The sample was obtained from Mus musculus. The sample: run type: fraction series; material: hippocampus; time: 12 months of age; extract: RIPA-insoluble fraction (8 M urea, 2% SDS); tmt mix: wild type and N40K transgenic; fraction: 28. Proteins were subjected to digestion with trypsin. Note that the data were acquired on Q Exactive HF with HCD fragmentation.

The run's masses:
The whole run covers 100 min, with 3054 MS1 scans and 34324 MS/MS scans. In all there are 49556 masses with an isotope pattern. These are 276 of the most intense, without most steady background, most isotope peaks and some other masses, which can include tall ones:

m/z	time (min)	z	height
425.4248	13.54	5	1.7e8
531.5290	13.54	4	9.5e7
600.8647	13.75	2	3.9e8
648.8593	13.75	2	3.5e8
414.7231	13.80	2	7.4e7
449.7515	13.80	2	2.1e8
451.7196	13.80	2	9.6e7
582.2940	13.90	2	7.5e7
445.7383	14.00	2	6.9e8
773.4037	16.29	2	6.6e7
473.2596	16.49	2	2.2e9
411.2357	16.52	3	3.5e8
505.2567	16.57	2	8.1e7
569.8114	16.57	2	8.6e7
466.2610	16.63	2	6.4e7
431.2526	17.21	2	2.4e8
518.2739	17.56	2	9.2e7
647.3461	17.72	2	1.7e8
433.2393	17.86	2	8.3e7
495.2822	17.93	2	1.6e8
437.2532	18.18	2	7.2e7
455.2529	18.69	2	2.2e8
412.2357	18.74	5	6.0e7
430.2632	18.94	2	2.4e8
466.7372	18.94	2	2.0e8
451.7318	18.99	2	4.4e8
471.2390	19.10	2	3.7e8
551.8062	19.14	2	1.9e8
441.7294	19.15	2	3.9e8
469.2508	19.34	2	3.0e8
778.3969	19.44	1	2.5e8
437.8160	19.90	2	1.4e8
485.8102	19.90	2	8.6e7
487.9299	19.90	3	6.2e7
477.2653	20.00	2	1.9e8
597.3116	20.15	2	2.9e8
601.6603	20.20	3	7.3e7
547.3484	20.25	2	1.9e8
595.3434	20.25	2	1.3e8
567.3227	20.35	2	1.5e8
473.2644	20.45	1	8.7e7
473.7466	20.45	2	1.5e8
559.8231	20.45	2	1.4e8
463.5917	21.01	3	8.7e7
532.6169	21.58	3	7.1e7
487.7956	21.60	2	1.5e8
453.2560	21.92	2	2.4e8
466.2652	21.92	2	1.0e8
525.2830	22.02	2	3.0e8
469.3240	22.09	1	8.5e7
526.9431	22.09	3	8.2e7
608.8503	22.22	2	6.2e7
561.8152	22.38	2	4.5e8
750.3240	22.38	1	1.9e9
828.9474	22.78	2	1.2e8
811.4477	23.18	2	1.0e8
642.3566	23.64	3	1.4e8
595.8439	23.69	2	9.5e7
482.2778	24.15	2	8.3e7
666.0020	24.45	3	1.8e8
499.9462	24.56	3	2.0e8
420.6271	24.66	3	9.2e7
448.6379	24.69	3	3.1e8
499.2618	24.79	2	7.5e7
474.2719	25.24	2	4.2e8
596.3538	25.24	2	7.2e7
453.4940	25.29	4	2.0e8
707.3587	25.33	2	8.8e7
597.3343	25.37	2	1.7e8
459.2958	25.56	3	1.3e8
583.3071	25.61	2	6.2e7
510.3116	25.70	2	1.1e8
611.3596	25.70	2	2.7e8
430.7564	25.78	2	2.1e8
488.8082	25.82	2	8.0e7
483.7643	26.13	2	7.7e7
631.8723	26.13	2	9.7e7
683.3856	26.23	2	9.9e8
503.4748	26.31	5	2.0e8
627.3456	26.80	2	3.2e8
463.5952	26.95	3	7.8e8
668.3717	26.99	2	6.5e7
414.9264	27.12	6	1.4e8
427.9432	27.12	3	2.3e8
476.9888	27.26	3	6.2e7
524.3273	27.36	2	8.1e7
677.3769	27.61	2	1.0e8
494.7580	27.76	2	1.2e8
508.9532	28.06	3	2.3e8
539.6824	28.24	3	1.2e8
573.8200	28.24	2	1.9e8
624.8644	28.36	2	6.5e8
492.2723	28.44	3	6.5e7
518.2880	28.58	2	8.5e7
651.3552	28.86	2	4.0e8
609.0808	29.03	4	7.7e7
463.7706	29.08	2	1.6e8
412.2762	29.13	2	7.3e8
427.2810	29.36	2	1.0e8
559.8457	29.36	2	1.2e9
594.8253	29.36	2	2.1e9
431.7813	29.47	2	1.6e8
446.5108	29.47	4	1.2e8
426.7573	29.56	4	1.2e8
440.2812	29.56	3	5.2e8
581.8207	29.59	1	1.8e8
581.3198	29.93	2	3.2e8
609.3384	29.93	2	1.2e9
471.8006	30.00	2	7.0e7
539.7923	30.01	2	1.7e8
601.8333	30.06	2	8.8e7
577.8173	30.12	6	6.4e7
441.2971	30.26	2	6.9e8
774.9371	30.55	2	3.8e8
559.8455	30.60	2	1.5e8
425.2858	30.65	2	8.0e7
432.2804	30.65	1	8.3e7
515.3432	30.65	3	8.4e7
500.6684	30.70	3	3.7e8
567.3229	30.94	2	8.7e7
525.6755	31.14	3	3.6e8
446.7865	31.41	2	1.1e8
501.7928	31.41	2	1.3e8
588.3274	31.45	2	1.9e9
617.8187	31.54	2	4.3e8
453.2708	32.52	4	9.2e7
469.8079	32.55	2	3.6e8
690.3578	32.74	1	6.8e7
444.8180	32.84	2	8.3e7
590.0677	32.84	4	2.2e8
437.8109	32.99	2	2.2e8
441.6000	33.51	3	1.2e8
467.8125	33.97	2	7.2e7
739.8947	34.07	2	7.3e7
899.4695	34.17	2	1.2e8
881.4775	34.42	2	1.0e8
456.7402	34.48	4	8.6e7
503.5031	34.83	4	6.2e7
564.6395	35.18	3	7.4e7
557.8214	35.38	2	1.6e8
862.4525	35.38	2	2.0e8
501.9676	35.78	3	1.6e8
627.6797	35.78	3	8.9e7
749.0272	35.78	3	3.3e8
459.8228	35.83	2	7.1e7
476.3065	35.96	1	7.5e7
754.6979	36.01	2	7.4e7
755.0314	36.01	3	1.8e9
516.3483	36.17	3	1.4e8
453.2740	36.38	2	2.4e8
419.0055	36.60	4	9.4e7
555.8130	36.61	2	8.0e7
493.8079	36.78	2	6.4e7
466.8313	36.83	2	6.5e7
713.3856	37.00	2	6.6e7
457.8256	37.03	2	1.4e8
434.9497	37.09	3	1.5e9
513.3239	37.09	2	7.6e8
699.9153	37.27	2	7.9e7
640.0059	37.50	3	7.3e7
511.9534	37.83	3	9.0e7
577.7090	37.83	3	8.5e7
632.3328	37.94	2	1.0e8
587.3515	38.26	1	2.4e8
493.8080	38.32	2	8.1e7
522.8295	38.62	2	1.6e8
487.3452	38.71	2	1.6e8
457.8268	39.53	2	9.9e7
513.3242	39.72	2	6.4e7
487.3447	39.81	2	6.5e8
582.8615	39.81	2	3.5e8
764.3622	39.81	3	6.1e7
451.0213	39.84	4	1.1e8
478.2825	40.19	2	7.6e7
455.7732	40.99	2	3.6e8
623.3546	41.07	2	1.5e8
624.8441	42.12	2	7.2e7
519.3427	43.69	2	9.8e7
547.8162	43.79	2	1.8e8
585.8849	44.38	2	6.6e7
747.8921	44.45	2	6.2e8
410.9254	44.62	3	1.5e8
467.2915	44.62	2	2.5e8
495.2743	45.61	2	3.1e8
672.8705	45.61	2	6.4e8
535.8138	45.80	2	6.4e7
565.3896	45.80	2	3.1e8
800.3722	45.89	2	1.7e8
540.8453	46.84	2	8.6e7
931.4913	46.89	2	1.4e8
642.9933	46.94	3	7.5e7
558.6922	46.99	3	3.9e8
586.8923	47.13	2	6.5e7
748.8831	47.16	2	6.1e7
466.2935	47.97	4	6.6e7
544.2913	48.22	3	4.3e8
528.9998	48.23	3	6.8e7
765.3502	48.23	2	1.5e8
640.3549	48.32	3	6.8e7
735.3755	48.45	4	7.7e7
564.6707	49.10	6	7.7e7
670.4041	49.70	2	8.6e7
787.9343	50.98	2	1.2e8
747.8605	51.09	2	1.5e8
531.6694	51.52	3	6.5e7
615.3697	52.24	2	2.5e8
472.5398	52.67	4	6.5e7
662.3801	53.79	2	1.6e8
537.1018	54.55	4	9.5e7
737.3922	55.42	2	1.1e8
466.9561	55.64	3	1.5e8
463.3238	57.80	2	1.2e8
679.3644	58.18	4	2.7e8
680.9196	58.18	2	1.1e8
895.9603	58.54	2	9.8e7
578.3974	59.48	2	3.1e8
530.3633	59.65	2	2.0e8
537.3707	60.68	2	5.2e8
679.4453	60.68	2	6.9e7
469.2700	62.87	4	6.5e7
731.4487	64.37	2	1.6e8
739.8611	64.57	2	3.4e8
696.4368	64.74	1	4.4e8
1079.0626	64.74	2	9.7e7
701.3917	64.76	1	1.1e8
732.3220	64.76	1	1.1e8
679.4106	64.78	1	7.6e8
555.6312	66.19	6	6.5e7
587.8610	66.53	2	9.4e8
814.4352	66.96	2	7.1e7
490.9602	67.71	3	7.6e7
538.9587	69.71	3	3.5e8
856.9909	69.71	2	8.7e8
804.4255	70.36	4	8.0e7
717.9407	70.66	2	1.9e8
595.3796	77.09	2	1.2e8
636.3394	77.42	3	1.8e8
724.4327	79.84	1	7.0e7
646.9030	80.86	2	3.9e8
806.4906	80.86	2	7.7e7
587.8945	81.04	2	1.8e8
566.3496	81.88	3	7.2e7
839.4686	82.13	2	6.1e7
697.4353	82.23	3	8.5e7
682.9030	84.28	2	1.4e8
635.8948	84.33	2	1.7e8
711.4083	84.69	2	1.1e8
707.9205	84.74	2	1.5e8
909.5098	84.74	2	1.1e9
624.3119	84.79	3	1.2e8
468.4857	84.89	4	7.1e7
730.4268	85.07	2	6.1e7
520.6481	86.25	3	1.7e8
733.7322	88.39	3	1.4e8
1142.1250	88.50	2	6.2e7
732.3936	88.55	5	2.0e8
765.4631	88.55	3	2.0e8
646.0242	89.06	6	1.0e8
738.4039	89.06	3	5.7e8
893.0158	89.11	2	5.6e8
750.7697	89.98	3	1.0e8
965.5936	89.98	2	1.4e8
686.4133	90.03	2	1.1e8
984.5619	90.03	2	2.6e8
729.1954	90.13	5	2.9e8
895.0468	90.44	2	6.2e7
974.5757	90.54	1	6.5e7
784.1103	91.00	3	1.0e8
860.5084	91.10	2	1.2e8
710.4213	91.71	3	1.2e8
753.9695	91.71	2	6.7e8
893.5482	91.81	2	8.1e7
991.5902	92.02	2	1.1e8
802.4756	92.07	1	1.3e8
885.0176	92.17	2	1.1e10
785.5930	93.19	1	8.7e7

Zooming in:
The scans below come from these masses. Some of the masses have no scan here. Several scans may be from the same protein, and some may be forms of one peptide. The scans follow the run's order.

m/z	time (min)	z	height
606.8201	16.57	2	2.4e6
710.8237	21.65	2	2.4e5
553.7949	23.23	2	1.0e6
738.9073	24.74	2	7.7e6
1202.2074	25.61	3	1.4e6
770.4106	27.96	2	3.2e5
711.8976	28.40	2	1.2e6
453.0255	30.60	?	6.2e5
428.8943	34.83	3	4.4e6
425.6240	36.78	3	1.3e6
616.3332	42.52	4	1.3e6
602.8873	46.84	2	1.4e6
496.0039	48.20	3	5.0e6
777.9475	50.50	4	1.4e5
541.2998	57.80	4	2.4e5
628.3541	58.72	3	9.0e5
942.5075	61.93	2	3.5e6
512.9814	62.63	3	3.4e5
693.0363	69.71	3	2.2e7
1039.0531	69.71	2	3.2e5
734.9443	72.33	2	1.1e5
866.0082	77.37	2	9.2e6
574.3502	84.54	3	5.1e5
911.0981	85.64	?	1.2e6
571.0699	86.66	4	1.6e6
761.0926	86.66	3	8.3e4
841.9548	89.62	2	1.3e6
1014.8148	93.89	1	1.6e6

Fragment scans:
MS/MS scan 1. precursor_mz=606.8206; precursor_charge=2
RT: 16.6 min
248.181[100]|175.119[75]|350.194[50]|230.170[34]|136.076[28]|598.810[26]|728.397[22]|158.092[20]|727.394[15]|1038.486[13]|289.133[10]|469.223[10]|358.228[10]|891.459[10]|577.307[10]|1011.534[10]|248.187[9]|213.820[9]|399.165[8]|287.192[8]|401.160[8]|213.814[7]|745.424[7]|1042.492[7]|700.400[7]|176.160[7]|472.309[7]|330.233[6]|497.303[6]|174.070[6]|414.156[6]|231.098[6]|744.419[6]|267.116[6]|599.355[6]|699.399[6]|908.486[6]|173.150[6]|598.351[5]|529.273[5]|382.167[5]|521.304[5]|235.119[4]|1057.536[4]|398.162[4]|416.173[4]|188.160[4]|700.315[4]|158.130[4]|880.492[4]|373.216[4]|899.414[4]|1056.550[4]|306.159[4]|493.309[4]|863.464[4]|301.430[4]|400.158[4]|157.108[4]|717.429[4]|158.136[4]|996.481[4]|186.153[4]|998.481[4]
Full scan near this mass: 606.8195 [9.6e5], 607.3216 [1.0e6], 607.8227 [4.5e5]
Possible identities:
1) [TMT6plex]-QRTEYMR | 98%
What each peak is:
* 136.076 = Y immonium
* 157.108 = y1-H2O
* 158.092 = y1-NH3
* 175.119 = y1
* 230.170 = intact tag
* 289.133 = y2-NH3
* 306.159 = y2
* 330.233 = a1
* 358.228 = b1
* 469.223 = y3
* 497.303 = b2-NH3
* 598.351 = b3-NH3
* 727.394 = b4-NH3
* 744.419 = b4

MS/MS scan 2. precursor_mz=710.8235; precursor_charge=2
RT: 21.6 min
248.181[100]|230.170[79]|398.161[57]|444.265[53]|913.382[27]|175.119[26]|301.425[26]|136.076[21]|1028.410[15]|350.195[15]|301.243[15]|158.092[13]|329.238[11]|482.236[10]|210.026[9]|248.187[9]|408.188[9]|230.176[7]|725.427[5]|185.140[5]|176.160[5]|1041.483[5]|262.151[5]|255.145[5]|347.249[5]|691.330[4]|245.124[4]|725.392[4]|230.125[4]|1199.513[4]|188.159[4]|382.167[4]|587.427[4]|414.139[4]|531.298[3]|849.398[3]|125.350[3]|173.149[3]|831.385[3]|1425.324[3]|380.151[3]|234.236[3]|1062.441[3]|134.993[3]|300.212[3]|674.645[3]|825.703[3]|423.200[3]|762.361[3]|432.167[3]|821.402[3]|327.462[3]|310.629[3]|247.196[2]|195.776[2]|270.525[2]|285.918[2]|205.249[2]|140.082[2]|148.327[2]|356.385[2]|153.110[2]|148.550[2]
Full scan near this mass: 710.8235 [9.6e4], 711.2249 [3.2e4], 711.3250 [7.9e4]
Possible identities:
1) [TMT6plex]-VDSC[Carbamidomethyl]ASM[Oxidation]YSR | 99%
What each peak is:
* 136.076 = Y immonium
* 158.092 = y1-NH3
* 175.119 = y1
* 230.170 = intact tag
* 245.124 = y2-NH3
* 262.151 = y2
* 301.243 = a1
* 329.238 = b1
* 408.188 = y3-NH3
* 444.265 = b2
* 531.298 = b3
* 691.330 = b4
* 762.361 = b5
* 821.402 = a6
* 831.385 = b6-H2O
* 849.398 = b6
* 913.382 = y8-CH4SO
* 1028.410 = y9-CH4SO

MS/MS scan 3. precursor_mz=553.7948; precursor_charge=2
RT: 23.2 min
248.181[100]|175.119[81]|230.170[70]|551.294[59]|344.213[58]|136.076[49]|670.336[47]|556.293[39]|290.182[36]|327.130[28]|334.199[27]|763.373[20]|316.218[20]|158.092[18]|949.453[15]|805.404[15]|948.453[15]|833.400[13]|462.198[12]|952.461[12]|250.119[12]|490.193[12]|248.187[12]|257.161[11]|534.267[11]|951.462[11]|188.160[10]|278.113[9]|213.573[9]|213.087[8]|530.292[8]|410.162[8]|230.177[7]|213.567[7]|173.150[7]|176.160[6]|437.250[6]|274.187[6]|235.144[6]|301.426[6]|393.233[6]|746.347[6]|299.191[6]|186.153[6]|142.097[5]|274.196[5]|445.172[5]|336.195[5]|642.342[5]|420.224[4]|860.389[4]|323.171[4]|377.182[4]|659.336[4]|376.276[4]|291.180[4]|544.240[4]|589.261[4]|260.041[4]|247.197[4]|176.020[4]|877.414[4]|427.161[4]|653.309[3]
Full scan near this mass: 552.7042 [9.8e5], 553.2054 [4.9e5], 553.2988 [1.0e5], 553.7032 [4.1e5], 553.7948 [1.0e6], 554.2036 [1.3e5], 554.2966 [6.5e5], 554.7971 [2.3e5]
Possible identities:
1) [TMT6plex]-NPDNYVR | 99%
What each peak is:
* 136.076 = Y immonium
* 158.092 = y1-NH3
* 175.119 = y1
* 213.087 = internal-PD
* 230.170 = intact tag
* 250.119 = internal-NY-CO
* 257.161 = y2-NH3
* 274.187 = y2
* 278.113 = internal-NY
* 316.218 = a1
* 327.130 = internal-PDN
* 344.213 = b1
* 377.182 = internal-NYV
* 420.224 = y3-NH3
* 437.250 = y3
* 490.193 = internal-PDNY
* 534.267 = y4-NH3
* 551.294 = y4
* 556.293 = b3
* 589.261 = internal-PDNYV
* 642.342 = a4
* 653.309 = b4-NH3
* 670.336 = b4
* 746.347 = y6-NH3
* 763.373 = y6
* 805.404 = a5
* 833.400 = b5

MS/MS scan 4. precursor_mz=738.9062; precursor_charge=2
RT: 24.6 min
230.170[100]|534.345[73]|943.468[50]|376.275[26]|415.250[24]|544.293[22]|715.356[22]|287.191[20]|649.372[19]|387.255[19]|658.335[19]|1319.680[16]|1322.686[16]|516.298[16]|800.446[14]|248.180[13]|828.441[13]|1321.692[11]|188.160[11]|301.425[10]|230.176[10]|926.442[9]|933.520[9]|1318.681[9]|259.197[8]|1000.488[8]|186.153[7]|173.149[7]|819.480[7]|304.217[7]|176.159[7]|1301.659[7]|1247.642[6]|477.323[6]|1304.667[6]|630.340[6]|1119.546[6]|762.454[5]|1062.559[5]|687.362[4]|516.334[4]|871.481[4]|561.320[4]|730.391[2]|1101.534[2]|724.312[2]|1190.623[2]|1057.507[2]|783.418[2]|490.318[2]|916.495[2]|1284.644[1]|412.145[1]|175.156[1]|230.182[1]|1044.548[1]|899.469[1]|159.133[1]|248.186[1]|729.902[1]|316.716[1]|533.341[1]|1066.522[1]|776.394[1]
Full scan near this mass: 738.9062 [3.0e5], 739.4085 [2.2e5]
Possible identities:
1) [TMT6plex]-GQENGLDGTK[TMT6plex] | 99%
What each peak is:
* 230.170 = intact tag
* 259.197 = a1
* 287.191 = b1
* 376.275 = y1
* 387.255 = a2
* 415.250 = b2
* 477.323 = y2
* 516.298 = a3
* 516.334 = y3-H2O
* 534.345 = y3
* 544.293 = b3
* 630.340 = a4
* 649.372 = y4
* 658.335 = b4
* 687.362 = a5
* 715.356 = b5
* 729.902 = precursor-H2O++
* 730.391 = precursor-NH3++
* 762.454 = y5
* 800.446 = a6
* 819.480 = y6
* 828.441 = b6
* 916.495 = y7-NH3
* 926.442 = b7-NH3
* 933.520 = y7
* 943.468 = b7
* 1000.488 = b8
* 1044.548 = y8-H2O
* 1062.559 = y8
* 1101.534 = b9
* 1190.623 = y9

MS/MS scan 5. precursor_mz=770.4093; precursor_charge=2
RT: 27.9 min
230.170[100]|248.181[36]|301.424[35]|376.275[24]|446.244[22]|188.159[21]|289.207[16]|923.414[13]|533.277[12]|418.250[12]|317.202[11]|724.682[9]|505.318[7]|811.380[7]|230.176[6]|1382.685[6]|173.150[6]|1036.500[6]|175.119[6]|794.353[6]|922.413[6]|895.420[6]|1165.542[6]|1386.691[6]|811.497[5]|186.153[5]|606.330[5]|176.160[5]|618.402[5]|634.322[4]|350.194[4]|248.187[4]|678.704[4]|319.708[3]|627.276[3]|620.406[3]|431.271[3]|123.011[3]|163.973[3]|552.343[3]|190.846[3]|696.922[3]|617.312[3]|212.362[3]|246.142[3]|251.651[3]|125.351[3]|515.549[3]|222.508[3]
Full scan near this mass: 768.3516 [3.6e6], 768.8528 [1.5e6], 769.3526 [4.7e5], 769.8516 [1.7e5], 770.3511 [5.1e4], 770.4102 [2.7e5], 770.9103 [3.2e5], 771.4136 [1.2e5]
Possible identities:
1) [TMT6plex]-SESTC[Carbamidomethyl]QLEK[TMT6plex] | 98%
What each peak is:
* 230.170 = intact tag
* 289.207 = a1
* 317.202 = b1
* 376.275 = y1
* 418.250 = a2
* 446.244 = b2
* 505.318 = y2
* 533.277 = b3
* 606.330 = a4
* 618.402 = y3
* 634.322 = b4
* 794.353 = b5
* 922.413 = b6

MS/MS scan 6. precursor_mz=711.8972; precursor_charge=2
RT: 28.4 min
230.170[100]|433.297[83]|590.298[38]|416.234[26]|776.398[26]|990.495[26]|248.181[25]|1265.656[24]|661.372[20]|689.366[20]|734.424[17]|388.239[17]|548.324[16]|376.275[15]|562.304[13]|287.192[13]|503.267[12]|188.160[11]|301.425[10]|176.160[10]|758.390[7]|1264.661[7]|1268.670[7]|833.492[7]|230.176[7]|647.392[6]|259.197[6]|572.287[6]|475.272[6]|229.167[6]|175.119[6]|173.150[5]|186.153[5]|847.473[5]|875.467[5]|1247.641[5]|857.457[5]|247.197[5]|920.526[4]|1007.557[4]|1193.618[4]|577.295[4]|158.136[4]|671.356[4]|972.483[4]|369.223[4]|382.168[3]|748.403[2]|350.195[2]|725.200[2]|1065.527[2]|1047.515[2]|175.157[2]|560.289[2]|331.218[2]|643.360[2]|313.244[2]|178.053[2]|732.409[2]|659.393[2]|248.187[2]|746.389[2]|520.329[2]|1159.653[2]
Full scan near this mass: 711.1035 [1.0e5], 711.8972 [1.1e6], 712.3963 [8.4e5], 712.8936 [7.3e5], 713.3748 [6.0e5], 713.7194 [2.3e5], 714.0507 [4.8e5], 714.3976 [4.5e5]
Possible identities:
1) [TMT6plex]-GESSVSVDGK[TMT6plex] | 99%
What each peak is:
* 230.170 = intact tag
* 259.197 = a1
* 287.192 = b1
* 376.275 = y1
* 388.239 = a2
* 416.234 = b2
* 433.297 = y2
* 475.272 = a3
* 503.267 = b3
* 548.324 = y3
* 560.289 = y9-NH3++
* 562.304 = a4
* 572.287 = b4-H2O
* 590.298 = b4
* 647.392 = y4
* 661.372 = a5
* 671.356 = b5-H2O
* 689.366 = b5
* 734.424 = y5
* 748.403 = a6
* 758.390 = b6-H2O
* 776.398 = b6
* 833.492 = y6
* 847.473 = a7
* 857.457 = b7-H2O
* 875.467 = b7
* 920.526 = y7
* 972.483 = b8-H2O
* 990.495 = b8
* 1007.557 = y8
* 1047.515 = b9

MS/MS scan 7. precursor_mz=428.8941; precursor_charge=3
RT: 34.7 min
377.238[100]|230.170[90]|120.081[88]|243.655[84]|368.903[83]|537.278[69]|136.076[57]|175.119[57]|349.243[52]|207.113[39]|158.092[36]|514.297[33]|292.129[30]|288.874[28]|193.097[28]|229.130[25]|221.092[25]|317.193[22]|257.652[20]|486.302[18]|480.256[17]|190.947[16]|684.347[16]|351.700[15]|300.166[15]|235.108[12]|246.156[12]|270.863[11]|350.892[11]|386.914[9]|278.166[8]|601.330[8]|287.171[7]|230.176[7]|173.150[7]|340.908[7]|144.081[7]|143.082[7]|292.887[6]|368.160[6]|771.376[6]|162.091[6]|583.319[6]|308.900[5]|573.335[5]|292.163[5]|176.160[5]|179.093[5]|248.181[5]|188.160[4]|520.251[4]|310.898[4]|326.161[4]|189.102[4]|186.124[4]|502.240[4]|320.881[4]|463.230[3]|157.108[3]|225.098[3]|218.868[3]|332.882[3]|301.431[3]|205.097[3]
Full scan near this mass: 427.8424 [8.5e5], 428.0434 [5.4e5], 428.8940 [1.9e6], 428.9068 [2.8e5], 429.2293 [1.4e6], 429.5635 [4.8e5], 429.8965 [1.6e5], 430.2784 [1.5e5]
Possible identities:
1) [TMT6plex]-FHSFGYAAR | 99%
What each peak is:
* 120.081 = F immonium
* 136.076 = Y immonium
* 143.082 = internal-AA
* 157.108 = y1-H2O
* 158.092 = y1-NH3
* 175.119 = y1
* 193.097 = internal-GY-CO
* 205.097 = internal-FG
* 207.113 = internal-SF-CO
* 221.092 = internal-GY
* 225.098 = internal-HS
* 229.130 = y2-NH3
* 230.170 = intact tag
* 235.108 = internal-SF
* 246.156 = y2
* 257.652 = b2++
* 292.129 = internal-SFG
* 292.163 = b3-H2O++
* 300.166 = y3-NH3
* 317.193 = y3
* 349.243 = a1
* 368.160 = internal-FGY
* 377.238 = b1
* 463.230 = y4-NH3
* 480.256 = y4
* 486.302 = a2
* 514.297 = b2
* 520.251 = y5-NH3
* 537.278 = y5
* 573.335 = a3
* 583.319 = b3-H2O
* 601.330 = b3
* 684.347 = y6
* 771.376 = y7

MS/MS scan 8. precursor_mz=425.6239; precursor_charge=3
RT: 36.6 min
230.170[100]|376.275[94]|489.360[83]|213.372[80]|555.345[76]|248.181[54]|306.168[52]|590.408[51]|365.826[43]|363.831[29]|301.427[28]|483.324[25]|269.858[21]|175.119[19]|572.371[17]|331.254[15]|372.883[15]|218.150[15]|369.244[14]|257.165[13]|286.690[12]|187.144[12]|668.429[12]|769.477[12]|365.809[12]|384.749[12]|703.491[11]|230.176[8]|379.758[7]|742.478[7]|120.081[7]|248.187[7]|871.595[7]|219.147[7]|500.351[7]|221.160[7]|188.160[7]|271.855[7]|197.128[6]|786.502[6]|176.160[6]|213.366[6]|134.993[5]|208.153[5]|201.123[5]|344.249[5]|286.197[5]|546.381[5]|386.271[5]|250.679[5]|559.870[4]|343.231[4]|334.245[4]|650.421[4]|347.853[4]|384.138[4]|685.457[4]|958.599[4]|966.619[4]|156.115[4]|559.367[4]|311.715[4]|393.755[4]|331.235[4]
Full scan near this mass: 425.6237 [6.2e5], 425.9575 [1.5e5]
Possible identities:
1) [TMT6plex]-LSAAITLK[TMT6plex] | 90%
What each peak is:
* 230.170 = intact tag
* 376.275 = y1
* 489.360 = y2
* 590.408 = y3
* 703.491 = y4
* 786.502 = b6

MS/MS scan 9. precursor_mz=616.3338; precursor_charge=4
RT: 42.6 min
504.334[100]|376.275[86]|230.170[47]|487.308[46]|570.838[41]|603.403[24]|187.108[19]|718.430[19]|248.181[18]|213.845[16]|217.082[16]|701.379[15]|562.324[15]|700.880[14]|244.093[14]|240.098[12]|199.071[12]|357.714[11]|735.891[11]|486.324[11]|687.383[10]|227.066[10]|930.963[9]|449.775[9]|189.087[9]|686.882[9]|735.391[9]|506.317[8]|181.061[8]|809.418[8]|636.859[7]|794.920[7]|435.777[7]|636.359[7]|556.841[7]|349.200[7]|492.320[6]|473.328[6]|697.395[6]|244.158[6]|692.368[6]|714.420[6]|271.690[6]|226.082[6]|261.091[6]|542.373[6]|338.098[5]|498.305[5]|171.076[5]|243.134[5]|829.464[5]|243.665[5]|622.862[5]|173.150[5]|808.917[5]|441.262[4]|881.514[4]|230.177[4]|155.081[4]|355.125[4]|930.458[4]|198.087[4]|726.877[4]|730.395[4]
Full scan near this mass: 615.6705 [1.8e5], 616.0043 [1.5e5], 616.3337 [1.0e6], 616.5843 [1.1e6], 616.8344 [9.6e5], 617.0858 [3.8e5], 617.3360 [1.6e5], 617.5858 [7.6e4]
Possible identities:
1) [TMT6plex]-RRGDALIEMESEQDVQK[TMT6plex] | 99%
What each peak is:
* 189.087 = internal-ES-CO
* 199.071 = internal-ES-H2O
* 217.082 = internal-ES
* 230.170 = intact tag
* 243.134 = internal-IE
* 244.093 = internal-QD
* 244.158 = y2-NH3++
* 261.091 = internal-EM
* 271.690 = b2++
* 349.200 = b4-NH3++
* 357.714 = b4++
* 376.275 = y1
* 441.262 = b6-NH3++
* 449.775 = b6++
* 486.324 = y2-H2O
* 487.308 = y2-NH3
* 504.334 = y2
* 506.317 = b7++
* 542.373 = b2
* 562.324 = b8-NH3++
* 570.838 = b8++
* 603.403 = y3
* 636.359 = b9++
* 636.859 = b9++ M+1
* 692.368 = b10-NH3++
* 697.395 = b4-NH3
* 700.880 = b10++
* 701.379 = b10++ M+1
* 714.420 = b4
* 718.430 = y4
* 735.391 = b11-H2O++
* 735.891 = b11-H2O++ M+1
* 808.917 = b12++
* 809.418 = b12++ M+1
* 829.464 = y5-NH3
* 881.514 = b6-NH3
* 930.458 = b14++

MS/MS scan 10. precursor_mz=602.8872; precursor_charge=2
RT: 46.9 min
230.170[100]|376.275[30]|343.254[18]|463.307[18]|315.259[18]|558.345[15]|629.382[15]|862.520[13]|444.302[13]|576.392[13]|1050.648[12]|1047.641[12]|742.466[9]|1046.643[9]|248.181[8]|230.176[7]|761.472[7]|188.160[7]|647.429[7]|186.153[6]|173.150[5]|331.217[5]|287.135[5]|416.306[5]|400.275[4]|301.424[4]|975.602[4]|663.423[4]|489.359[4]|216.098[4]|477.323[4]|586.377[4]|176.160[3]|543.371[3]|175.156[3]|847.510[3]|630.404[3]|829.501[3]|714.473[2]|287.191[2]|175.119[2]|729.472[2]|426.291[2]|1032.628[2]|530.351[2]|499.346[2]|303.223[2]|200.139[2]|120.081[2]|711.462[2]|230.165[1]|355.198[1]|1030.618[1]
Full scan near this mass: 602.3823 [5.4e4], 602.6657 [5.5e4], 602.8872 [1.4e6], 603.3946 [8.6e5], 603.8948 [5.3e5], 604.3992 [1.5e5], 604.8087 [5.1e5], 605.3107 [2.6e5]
Possible identities:
1) [TMT6plex]-LTNALSK[TMT6plex] | 99%
What each peak is:
* 216.098 = internal-TN
* 230.170 = intact tag
* 287.135 = internal-TNA
* 315.259 = a1
* 343.254 = b1
* 376.275 = y1
* 416.306 = a2
* 426.291 = b2-H2O
* 444.302 = b2
* 463.307 = y2
* 530.351 = a3
* 558.345 = b3
* 576.392 = y3
* 629.382 = b4
* 630.404 = y4-NH3
* 647.429 = y4
* 714.473 = a5
* 742.466 = b5
* 761.472 = y5
* 829.501 = b6
* 862.520 = y6

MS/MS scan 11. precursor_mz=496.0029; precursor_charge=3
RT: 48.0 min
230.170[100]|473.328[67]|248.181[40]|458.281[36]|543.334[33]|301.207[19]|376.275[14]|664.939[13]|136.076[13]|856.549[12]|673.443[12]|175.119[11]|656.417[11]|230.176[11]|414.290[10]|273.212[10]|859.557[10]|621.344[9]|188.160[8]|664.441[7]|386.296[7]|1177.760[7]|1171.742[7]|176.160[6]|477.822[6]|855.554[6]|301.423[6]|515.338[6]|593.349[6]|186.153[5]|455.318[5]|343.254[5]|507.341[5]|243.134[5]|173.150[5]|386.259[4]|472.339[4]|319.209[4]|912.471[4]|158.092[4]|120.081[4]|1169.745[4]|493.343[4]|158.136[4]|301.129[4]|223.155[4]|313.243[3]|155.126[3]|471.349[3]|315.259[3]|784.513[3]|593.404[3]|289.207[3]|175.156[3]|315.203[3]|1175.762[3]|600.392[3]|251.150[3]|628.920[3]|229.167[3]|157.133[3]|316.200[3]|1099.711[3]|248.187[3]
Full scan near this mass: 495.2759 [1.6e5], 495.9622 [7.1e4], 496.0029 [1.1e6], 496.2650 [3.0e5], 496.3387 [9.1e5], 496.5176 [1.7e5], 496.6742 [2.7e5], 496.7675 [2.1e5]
Possible identities:
1) [TMT6plex]-ALELK[TMT6plex]PK[TMT6plex] | 99%
What each peak is:
* 230.170 = intact tag
* 273.212 = a1
* 301.207 = b1
* 376.275 = y1
* 386.296 = a2
* 414.290 = b2
* 455.318 = y2-H2O
* 472.339 = y4++
* 473.328 = y2
* 507.341 = b5++
* 515.338 = a3
* 543.334 = b3
* 593.404 = y6++
* 600.392 = internal-ELK[TMT6plex]
* 656.417 = b4

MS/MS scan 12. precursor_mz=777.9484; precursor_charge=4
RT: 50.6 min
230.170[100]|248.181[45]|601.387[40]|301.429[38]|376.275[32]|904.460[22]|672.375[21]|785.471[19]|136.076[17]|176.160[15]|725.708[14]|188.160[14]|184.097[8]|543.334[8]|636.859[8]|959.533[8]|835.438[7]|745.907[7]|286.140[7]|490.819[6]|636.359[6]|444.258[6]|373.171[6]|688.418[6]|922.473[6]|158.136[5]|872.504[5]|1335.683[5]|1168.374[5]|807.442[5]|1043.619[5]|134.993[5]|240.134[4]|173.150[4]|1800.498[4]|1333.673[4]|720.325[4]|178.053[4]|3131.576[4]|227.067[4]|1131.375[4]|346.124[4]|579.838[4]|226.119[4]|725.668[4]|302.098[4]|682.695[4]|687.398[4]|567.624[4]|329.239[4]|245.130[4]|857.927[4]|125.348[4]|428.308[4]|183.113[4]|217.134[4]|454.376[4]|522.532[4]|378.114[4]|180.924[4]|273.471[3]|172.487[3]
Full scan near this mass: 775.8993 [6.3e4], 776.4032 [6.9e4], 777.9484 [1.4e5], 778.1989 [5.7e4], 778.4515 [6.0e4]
Possible identities:
1) [TMT6plex]-K[TMT6plex]QEQANNPFYIK[TMT6plex]SSPSPQK[TMT6plex] selected as M+1 | 85%
2) other | 15%
What each peak is:
* 136.076 = Y immonium
* 230.170 = intact tag
* 376.275 = y1
* 601.387 = y3
* 636.359 = b7++
* 636.859 = b7++ M+1
* 688.418 = y4
* 785.471 = y5
* 872.504 = y6
* 959.533 = y7
* 1043.619 = b5

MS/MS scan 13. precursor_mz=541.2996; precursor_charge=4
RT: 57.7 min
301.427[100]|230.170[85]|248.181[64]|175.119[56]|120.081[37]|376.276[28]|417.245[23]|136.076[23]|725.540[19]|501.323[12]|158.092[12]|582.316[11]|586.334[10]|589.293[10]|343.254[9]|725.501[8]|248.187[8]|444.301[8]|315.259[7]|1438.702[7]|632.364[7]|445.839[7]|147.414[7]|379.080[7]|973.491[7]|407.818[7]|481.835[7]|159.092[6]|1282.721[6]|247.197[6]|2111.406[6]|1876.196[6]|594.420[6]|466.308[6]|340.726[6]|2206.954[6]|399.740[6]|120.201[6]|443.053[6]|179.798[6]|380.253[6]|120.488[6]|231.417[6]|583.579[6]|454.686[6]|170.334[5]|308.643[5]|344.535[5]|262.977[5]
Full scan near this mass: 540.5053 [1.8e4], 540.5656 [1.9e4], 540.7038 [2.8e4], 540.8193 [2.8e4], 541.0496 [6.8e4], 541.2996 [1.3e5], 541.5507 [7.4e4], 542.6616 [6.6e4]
Possible identities:
1) [TMT6plex]-LTGMFRPRPVSTGDLER selected as M+1 | 99%
What each peak is:
* 120.081 = F immonium
* 158.092 = y1-NH3
* 175.119 = y1
* 230.170 = intact tag
* 315.259 = a1
* 343.254 = b1
* 417.245 = y3
* 444.301 = b2
* 501.323 = b3
* 582.316 = b14+++
* 586.334 = b8-NH3++
* 589.293 = y5
* 632.364 = b4
* 973.491 = y9

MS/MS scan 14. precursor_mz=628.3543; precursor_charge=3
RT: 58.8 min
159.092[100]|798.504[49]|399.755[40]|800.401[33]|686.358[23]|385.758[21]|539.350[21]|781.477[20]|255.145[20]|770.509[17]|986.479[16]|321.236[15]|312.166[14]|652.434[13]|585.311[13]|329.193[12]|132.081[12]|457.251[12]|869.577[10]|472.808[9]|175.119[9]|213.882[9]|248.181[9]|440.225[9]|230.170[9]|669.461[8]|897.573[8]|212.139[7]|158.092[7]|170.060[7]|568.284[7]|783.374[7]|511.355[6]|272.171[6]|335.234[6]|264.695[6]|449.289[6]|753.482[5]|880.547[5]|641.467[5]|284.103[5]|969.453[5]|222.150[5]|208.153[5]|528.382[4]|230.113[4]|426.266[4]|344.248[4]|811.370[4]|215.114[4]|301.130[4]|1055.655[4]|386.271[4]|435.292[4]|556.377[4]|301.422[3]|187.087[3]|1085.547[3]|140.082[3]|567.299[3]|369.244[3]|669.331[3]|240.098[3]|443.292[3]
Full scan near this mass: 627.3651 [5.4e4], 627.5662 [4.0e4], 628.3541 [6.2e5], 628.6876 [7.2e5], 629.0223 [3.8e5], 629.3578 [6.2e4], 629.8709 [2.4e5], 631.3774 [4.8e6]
Possible identities:
1) [TMT6plex]-RGILEVWNTQQGPR | 99%
What each peak is:
* 158.092 = y1-NH3
* 159.092 = W immonium
* 175.119 = y1
* 222.150 = b2++
* 230.113 = internal-TQ
* 230.170 = intact tag
* 255.145 = y2-NH3
* 272.171 = y2
* 301.130 = internal-WN
* 312.166 = y3-NH3
* 329.193 = y3
* 335.234 = b4++
* 386.271 = b1
* 399.755 = b5++
* 426.266 = b2-NH3
* 440.225 = y4-NH3
* 443.292 = b2
* 449.289 = b6++
* 457.251 = y4
* 528.382 = a3
* 539.350 = b3-NH3
* 556.377 = b3
* 568.284 = y5-NH3
* 585.311 = y5
* 641.467 = a4
* 652.434 = b4-NH3
* 669.331 = y6-NH3
* 669.461 = b4
* 686.358 = y6
* 770.509 = a5
* 781.477 = b5-NH3
* 783.374 = y7-NH3
* 798.504 = b5
* 800.401 = y7
* 869.577 = a6
* 880.547 = b6-NH3
* 897.573 = b6
* 969.453 = y8-NH3
* 986.479 = y8
* 1085.547 = y9

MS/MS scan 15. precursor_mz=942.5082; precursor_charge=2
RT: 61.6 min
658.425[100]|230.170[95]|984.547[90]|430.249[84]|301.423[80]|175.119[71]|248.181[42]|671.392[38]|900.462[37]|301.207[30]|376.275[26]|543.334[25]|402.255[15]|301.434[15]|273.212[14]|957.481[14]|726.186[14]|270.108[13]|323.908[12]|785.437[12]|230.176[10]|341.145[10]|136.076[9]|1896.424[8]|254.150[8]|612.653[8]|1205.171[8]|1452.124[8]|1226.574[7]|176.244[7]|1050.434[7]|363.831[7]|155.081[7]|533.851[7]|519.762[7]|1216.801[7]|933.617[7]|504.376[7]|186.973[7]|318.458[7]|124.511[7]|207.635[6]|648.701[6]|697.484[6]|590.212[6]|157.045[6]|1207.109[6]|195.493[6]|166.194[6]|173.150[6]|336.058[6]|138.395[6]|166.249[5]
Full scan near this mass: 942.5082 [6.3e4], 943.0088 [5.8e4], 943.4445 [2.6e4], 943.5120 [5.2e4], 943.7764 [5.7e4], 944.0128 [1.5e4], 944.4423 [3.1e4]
Possible identities:
1) [TMT6plex]-AELQNDGPGDASLVLR | 99%
What each peak is:
* 155.081 = internal-GP
* 175.119 = y1
* 230.170 = intact tag
* 270.108 = internal-DGP
* 273.212 = a1
* 301.207 = b1
* 341.145 = internal-PGDA
* 402.255 = a2
* 430.249 = b2
* 543.334 = b3
* 658.425 = y6
* 671.392 = b4
* 785.437 = b5
* 900.462 = b6
* 957.481 = b7
* 984.547 = y10
* 1226.574 = b10

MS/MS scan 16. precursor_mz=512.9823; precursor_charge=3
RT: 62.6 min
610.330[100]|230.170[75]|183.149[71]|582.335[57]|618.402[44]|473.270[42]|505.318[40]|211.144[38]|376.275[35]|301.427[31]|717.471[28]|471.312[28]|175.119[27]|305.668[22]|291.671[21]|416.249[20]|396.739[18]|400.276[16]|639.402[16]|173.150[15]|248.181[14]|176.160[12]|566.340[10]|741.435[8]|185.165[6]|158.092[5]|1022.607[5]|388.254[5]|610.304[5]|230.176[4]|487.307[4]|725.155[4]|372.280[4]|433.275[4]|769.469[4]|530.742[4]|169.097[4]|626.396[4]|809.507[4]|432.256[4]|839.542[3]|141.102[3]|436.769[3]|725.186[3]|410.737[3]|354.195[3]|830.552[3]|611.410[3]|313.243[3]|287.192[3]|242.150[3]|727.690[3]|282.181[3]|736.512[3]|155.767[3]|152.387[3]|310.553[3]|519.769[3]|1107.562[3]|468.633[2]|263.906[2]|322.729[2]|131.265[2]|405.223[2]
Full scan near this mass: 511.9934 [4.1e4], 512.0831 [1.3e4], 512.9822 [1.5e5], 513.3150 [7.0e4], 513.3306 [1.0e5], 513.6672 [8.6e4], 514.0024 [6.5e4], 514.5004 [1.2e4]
Possible identities:
1) [TMT6plex]-WGHPLVIEK[TMT6plex] | 99%
What each peak is:
* 183.149 = internal-PL-CO
* 211.144 = internal-PL
* 230.170 = intact tag
* 305.668 = b3++
* 354.195 = b4++
* 376.275 = y1
* 388.254 = a1
* 405.223 = internal-GHPL
* 410.737 = b5++
* 416.249 = b1
* 473.270 = b2
* 487.307 = y2-H2O
* 505.318 = y2
* 582.335 = a3
* 610.330 = b3
* 618.402 = y3
* 717.471 = y4
* 830.552 = y5

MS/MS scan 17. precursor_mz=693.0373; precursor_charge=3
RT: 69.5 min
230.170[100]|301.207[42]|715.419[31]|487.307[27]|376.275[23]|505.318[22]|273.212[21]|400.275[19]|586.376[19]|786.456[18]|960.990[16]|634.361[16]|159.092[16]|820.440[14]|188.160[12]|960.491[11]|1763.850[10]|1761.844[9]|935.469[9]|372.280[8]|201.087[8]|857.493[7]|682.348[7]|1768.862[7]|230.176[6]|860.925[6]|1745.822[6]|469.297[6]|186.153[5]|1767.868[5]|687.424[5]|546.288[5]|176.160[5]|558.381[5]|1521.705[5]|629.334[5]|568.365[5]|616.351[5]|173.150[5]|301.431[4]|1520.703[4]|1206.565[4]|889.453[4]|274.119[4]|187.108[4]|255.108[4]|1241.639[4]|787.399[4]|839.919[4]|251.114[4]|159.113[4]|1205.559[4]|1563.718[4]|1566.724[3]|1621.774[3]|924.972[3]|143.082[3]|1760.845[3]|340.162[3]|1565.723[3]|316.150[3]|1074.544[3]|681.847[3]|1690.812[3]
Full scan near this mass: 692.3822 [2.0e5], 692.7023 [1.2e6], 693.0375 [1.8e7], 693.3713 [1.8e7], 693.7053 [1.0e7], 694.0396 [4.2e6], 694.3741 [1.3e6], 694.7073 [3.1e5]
Possible identities:
1) [TMT6plex]-AVSVEAAERDWEEK[TMT6plex] | 99%
What each peak is:
* 143.082 = internal-AA
* 159.092 = W immonium
* 159.113 = internal-VS-CO
* 187.108 = internal-VS
* 201.087 = internal-EA
* 230.170 = intact tag
* 273.212 = a1
* 301.207 = b1
* 316.150 = internal-SVE
* 372.280 = a2
* 376.275 = y1
* 400.275 = b2
* 469.297 = b3-H2O
* 487.307 = b3
* 505.318 = y2
* 546.288 = y6++
* 558.381 = a4
* 568.365 = b4-H2O
* 586.376 = b4
* 616.351 = y3-H2O
* 629.334 = b10++
* 634.361 = y3
* 681.847 = y9++
* 687.424 = a5
* 715.419 = b5
* 786.456 = b6
* 820.440 = y4
* 857.493 = b7
* 935.469 = y5
* 1074.544 = y6-NH3

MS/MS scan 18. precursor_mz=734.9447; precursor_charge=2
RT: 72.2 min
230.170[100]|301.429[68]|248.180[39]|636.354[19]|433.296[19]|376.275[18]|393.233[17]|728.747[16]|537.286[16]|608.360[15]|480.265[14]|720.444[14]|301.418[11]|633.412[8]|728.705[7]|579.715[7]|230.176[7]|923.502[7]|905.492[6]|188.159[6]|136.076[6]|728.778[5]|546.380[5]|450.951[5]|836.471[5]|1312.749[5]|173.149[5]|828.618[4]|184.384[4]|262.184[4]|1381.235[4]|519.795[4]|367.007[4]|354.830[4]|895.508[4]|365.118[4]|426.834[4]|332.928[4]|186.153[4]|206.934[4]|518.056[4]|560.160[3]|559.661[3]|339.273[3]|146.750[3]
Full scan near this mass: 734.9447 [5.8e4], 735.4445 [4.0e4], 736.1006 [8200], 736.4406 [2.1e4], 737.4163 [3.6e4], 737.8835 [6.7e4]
Possible identities:
1) [TMT6plex]-YSGVLSSIGK[TMT6plex] | 99%
What each peak is:
* 136.076 = Y immonium
* 230.170 = intact tag
* 376.275 = y1
* 393.233 = b1
* 433.296 = y2
* 480.265 = b2
* 537.286 = b3
* 546.380 = y3
* 608.360 = a4
* 633.412 = y4
* 636.354 = b4
* 720.444 = y5
* 836.471 = b6
* 895.508 = a7
* 905.492 = b7-H2O
* 923.502 = b7

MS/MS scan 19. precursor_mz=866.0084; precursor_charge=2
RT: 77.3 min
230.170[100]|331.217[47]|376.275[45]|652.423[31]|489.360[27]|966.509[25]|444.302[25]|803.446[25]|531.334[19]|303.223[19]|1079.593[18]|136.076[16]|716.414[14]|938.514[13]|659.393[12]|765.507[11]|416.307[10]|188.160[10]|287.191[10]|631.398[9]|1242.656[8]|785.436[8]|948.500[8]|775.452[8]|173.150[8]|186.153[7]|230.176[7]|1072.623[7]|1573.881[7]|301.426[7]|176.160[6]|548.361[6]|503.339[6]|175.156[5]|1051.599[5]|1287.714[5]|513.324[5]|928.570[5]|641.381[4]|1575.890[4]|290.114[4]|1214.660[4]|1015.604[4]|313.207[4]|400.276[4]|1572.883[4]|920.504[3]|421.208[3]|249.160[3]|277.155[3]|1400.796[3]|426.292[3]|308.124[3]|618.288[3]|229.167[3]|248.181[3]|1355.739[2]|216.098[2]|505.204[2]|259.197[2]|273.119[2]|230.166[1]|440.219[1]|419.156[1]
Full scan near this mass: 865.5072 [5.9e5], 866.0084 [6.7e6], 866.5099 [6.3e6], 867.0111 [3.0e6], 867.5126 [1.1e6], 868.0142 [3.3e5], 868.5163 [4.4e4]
Possible identities:
1) [TMT6plex]-TLSQGSYLYLK[TMT6plex] | 99%
What each peak is:
* 136.076 = Y immonium
* 216.098 = internal-SQ
* 230.170 = intact tag
* 249.160 = internal-YL-CO
* 273.119 = internal-SQG
* 277.155 = internal-YL
* 290.114 = internal-GSY-H2O
* 303.223 = a1
* 308.124 = internal-GSY
* 331.217 = b1
* 376.275 = y1
* 416.307 = a2
* 421.208 = internal-GSYL
* 426.292 = b2-H2O
* 440.219 = internal-YLY
* 444.302 = b2
* 489.360 = y2
* 503.339 = a3
* 513.324 = b3-H2O
* 531.334 = b3
* 631.398 = a4
* 641.381 = b4-H2O
* 652.423 = y3
* 659.393 = b4
* 716.414 = b5
* 765.507 = y4
* 775.452 = a6
* 785.436 = b6-H2O
* 803.446 = b6
* 928.570 = y5
* 938.514 = a7
* 948.500 = b7-H2O
* 966.509 = b7
* 1015.604 = y6
* 1051.599 = a8
* 1072.623 = y7
* 1079.593 = b8
* 1214.660 = a9
* 1242.656 = b9
* 1287.714 = y9
* 1355.739 = b10
* 1400.796 = y10

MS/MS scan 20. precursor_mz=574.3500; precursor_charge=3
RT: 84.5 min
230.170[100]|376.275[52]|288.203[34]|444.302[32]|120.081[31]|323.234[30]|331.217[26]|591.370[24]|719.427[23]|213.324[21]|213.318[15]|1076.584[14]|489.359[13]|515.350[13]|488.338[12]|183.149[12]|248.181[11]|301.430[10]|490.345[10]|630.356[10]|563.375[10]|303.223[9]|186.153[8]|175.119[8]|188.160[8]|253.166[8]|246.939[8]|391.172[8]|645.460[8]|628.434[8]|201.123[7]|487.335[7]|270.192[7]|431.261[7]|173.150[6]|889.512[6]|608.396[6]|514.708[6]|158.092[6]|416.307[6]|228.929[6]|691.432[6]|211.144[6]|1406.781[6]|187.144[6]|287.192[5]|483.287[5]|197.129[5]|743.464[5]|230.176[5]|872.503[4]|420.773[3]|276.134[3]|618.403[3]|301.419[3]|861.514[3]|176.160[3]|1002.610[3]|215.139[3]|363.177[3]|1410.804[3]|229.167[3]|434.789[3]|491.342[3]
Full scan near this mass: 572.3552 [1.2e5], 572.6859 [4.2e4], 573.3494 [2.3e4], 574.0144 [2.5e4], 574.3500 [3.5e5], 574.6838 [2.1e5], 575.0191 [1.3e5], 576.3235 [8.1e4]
Possible identities:
1) [TMT6plex]-TLFQLEDLRK[TMT6plex] | 99%
What each peak is:
* 120.081 = F immonium
* 230.170 = intact tag
* 303.223 = a1
* 323.234 = y3++
* 331.217 = b1
* 376.275 = y1
* 416.307 = a2
* 444.302 = b2
* 515.350 = y2-NH3
* 563.375 = a3
* 591.370 = b3
* 628.434 = y3-NH3
* 645.460 = y3
* 691.432 = a4
* 719.427 = b4
* 743.464 = y4-NH3
* 872.503 = y5-NH3
* 1002.610 = y6
* 1076.584 = b7

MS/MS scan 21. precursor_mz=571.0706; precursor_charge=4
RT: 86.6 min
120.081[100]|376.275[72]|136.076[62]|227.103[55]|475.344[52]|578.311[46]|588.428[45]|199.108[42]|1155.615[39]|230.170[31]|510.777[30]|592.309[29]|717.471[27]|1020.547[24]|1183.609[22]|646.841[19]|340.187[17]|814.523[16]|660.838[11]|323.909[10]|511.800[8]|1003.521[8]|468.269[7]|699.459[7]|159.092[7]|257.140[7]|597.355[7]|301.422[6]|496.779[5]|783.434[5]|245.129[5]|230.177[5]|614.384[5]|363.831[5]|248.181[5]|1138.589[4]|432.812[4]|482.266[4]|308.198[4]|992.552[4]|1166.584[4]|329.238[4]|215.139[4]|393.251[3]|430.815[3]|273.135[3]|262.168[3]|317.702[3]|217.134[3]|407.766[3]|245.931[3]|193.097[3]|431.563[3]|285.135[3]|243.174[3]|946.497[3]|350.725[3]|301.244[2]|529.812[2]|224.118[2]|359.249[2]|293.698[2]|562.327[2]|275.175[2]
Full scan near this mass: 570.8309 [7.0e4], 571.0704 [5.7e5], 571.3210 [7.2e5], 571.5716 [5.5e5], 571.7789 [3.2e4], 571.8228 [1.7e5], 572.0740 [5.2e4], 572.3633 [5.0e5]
Possible identities:
1) [TMT6plex]-VREWYGYHFPELVK[TMT6plex] | 99%
What each peak is:
* 120.081 = F immonium
* 136.076 = Y immonium
* 159.092 = W immonium
* 199.108 = internal-PE-CO
* 217.134 = internal-FP-CO
* 227.103 = internal-PE
* 230.170 = intact tag
* 243.174 = b2++
* 245.129 = internal-FP
* 257.140 = internal-HF-CO
* 285.135 = internal-HF
* 301.244 = a1
* 329.238 = b1
* 340.187 = internal-PEL
* 350.725 = y4-NH3++
* 359.249 = y1-NH3
* 376.275 = y1
* 407.766 = y5++
* 475.344 = y2
* 482.266 = b5++
* 510.777 = b6++
* 588.428 = y3
* 592.309 = b7++
* 597.355 = b3-NH3
* 614.384 = b3
* 660.838 = b8++
* 699.459 = y4-H2O
* 717.471 = y4
* 783.434 = b4-NH3
* 814.523 = y5
* 946.497 = b5-NH3
* 992.552 = a6
* 1003.521 = b6-NH3
* 1020.547 = b6
* 1155.615 = a7
* 1166.584 = b7-NH3
* 1183.609 = b7

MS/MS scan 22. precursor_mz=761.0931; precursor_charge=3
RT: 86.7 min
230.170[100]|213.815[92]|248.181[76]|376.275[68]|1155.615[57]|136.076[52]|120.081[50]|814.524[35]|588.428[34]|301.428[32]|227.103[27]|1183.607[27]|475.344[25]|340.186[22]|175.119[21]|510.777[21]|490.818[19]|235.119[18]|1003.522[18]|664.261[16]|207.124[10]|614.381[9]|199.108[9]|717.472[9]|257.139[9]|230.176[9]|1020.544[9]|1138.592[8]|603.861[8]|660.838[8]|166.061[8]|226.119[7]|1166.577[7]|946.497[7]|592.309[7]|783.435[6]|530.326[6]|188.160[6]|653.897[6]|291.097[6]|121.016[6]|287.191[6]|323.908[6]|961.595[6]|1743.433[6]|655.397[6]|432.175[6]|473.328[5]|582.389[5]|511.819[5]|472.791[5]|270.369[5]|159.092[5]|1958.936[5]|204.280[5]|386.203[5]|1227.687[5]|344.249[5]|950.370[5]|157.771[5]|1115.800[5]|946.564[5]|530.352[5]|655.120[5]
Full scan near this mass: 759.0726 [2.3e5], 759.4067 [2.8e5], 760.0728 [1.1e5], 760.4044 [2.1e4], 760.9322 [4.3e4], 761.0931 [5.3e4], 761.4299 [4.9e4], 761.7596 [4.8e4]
Same neutral mass as scan 21, at another charge and at about the same time. Recurring here: that scan's b7, b7++, b8++, y1, y2, y3, y4 and y5.
Possible identities:
1) [TMT6plex]-VREWYGYHFPELVK[TMT6plex] | 99%
What each peak is:
* 120.081 = F immonium
* 136.076 = Y immonium
* 159.092 = W immonium
* 230.170 = intact tag
* 340.186 = internal-PEL
* 376.275 = y1
* 472.791 = y6-NH3++
* 475.344 = y2
* 510.777 = b6++
* 588.428 = y3
* 592.309 = b7++
* 614.381 = b3
* 660.838 = b8++
* 717.472 = y4
* 783.435 = b4-NH3
* 814.524 = y5
* 946.497 = b5-NH3
* 961.595 = y6
* 1003.522 = b6-NH3
* 1020.544 = b6
* 1155.615 = a7
* 1166.577 = b7-NH3
* 1183.607 = b7

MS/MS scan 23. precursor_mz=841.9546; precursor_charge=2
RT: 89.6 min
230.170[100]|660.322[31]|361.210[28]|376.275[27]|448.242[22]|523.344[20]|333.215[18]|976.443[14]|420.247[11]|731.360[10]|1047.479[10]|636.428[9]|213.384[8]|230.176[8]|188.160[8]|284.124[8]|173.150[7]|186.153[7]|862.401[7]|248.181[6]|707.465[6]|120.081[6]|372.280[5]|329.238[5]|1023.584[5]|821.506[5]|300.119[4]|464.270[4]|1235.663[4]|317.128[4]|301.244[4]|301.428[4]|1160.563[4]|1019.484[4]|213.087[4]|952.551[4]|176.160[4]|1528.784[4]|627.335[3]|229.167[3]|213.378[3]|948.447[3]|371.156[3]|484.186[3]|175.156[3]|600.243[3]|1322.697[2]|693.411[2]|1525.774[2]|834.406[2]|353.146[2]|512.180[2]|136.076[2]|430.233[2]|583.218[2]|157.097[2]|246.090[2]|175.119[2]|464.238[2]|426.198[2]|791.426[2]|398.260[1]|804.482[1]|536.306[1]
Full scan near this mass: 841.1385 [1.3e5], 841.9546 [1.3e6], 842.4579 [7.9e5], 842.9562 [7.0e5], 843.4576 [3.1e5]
Possible identities:
1) [TMT6plex]-MSPDAMNALFK[TMT6plex] | 99%
What each peak is:
* 120.081 = F immonium
* 213.087 = internal-PD
* 230.170 = intact tag
* 246.090 = internal-MN
* 284.124 = internal-PDA
* 300.119 = internal-SPD
* 317.128 = internal-AMN
* 333.215 = a1
* 361.210 = b1
* 371.156 = internal-SPDA
* 376.275 = y1
* 420.247 = a2
* 430.233 = b2-H2O
* 448.242 = b2
* 523.344 = y2
* 600.243 = internal-PDAMNA
* 636.428 = y3
* 660.322 = b4
* 707.465 = y4
* 731.360 = b5
* 804.482 = y5-NH3
* 821.506 = y5
* 834.406 = a6
* 862.401 = b6
* 948.447 = a7
* 952.551 = y6
* 976.443 = b7
* 1019.484 = a8
* 1023.584 = y7
* 1047.479 = b8
* 1160.563 = b9
* 1235.663 = y9
* 1322.697 = y10

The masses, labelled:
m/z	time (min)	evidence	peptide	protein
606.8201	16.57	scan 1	[TMT6plex]-QRTEYMR	Srcin1
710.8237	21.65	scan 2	[TMT6plex]-VDSC[Carbamidomethyl]ASM[Oxidation]YSR	Ap3d1
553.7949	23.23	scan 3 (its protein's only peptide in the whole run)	[TMT6plex]-NPDNYVR	Dcaf13 (rests on one peptide)
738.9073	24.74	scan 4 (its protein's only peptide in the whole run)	[TMT6plex]-GQENGLDGTK[TMT6plex]	Ubap2l (rests on one peptide)
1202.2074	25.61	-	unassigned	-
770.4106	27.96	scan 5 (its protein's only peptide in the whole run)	[TMT6plex]-SESTC[Carbamidomethyl]QLEK[TMT6plex]	Dact2 (rests on one peptide)
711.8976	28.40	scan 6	[TMT6plex]-GESSVSVDGK[TMT6plex]	Ap3d1
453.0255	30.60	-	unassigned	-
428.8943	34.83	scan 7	[TMT6plex]-FHSFGYAAR	Hspa12a
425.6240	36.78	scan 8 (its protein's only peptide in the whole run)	[TMT6plex]-LSAAITLK[TMT6plex]	Nup133 (rests on one peptide)
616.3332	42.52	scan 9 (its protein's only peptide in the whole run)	[TMT6plex]-RRGDALIEMESEQDVQK[TMT6plex]	Grsf1 (rests on one peptide)
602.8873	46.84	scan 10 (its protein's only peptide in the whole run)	[TMT6plex]-LTNALSK[TMT6plex]	Dtna (rests on one peptide)
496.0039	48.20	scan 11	[TMT6plex]-ALELK[TMT6plex]PK[TMT6plex]	Tanc2 (or a close relative)
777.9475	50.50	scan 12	[TMT6plex]-K[TMT6plex]QEQANNPFYIK[TMT6plex]SSPSPQK[TMT6plex] selected as M+1	Ap3d1
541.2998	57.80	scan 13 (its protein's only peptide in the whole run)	[TMT6plex]-LTGMFRPRPVSTGDLER selected as M+1	Dact2 (rests on one peptide)
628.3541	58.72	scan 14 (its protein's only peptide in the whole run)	[TMT6plex]-RGILEVWNTQQGPR	Rab3gap2 (rests on one peptide)
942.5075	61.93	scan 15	[TMT6plex]-AELQNDGPGDASLVLR	Hapln4
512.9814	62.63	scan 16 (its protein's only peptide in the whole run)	[TMT6plex]-WGHPLVIEK[TMT6plex]	Acad11 (rests on one peptide)
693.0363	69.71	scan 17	[TMT6plex]-AVSVEAAERDWEEK[TMT6plex]	Srcin1
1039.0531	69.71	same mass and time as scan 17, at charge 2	[TMT6plex]-AVSVEAAERDWEEK[TMT6plex]	Srcin1
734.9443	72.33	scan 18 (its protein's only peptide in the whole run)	[TMT6plex]-YSGVLSSIGK[TMT6plex]	Mtch1 (rests on one peptide)
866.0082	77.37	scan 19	[TMT6plex]-TLSQGSYLYLK[TMT6plex]	Tanc2
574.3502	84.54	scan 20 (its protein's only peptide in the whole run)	[TMT6plex]-TLFQLEDLRK[TMT6plex]	Myo1b (rests on one peptide)
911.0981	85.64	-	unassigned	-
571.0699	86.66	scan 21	[TMT6plex]-VREWYGYHFPELVK[TMT6plex]	Nop56
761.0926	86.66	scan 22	[TMT6plex]-VREWYGYHFPELVK[TMT6plex]	Nop56
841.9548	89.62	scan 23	[TMT6plex]-MSPDAMNALFK[TMT6plex]	Hspa12a
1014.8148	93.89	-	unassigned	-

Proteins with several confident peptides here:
- Scans 1 and 17: 2 peptides of SRC kinase signaling inhibitor 1 (Srcin1, Q9QWI6). These scans cover residues 972-985 and 1194-1200 of its 1250 residues.
- Scans 2, 6 and 12: 3 peptides of AP-3 complex subunit delta-1 (Ap3d1, O54774). These scans cover residues 673-691, 1146-1155 and 1169-1178 of its 1199 residues.
- Scans 5 and 13: 2 peptides of Dapper homolog 2 (Dact2, Q7TN08). These scans cover residues 197-213 and 355-363 of its 757 residues.
- Scans 7 and 23: 2 peptides of Heat shock 70 kDa protein 12A (Hspa12a, Q8K0U4). These scans cover residues 111-119 and 443-453 of its 675 residues.
- Scans 11 and 19: 2 peptides of Protein TANC2 (Tanc2, A2A690). These scans cover residues 648-658 and 1317-1323 of its 1994 residues. 1 of the peptides could also come from a close relative.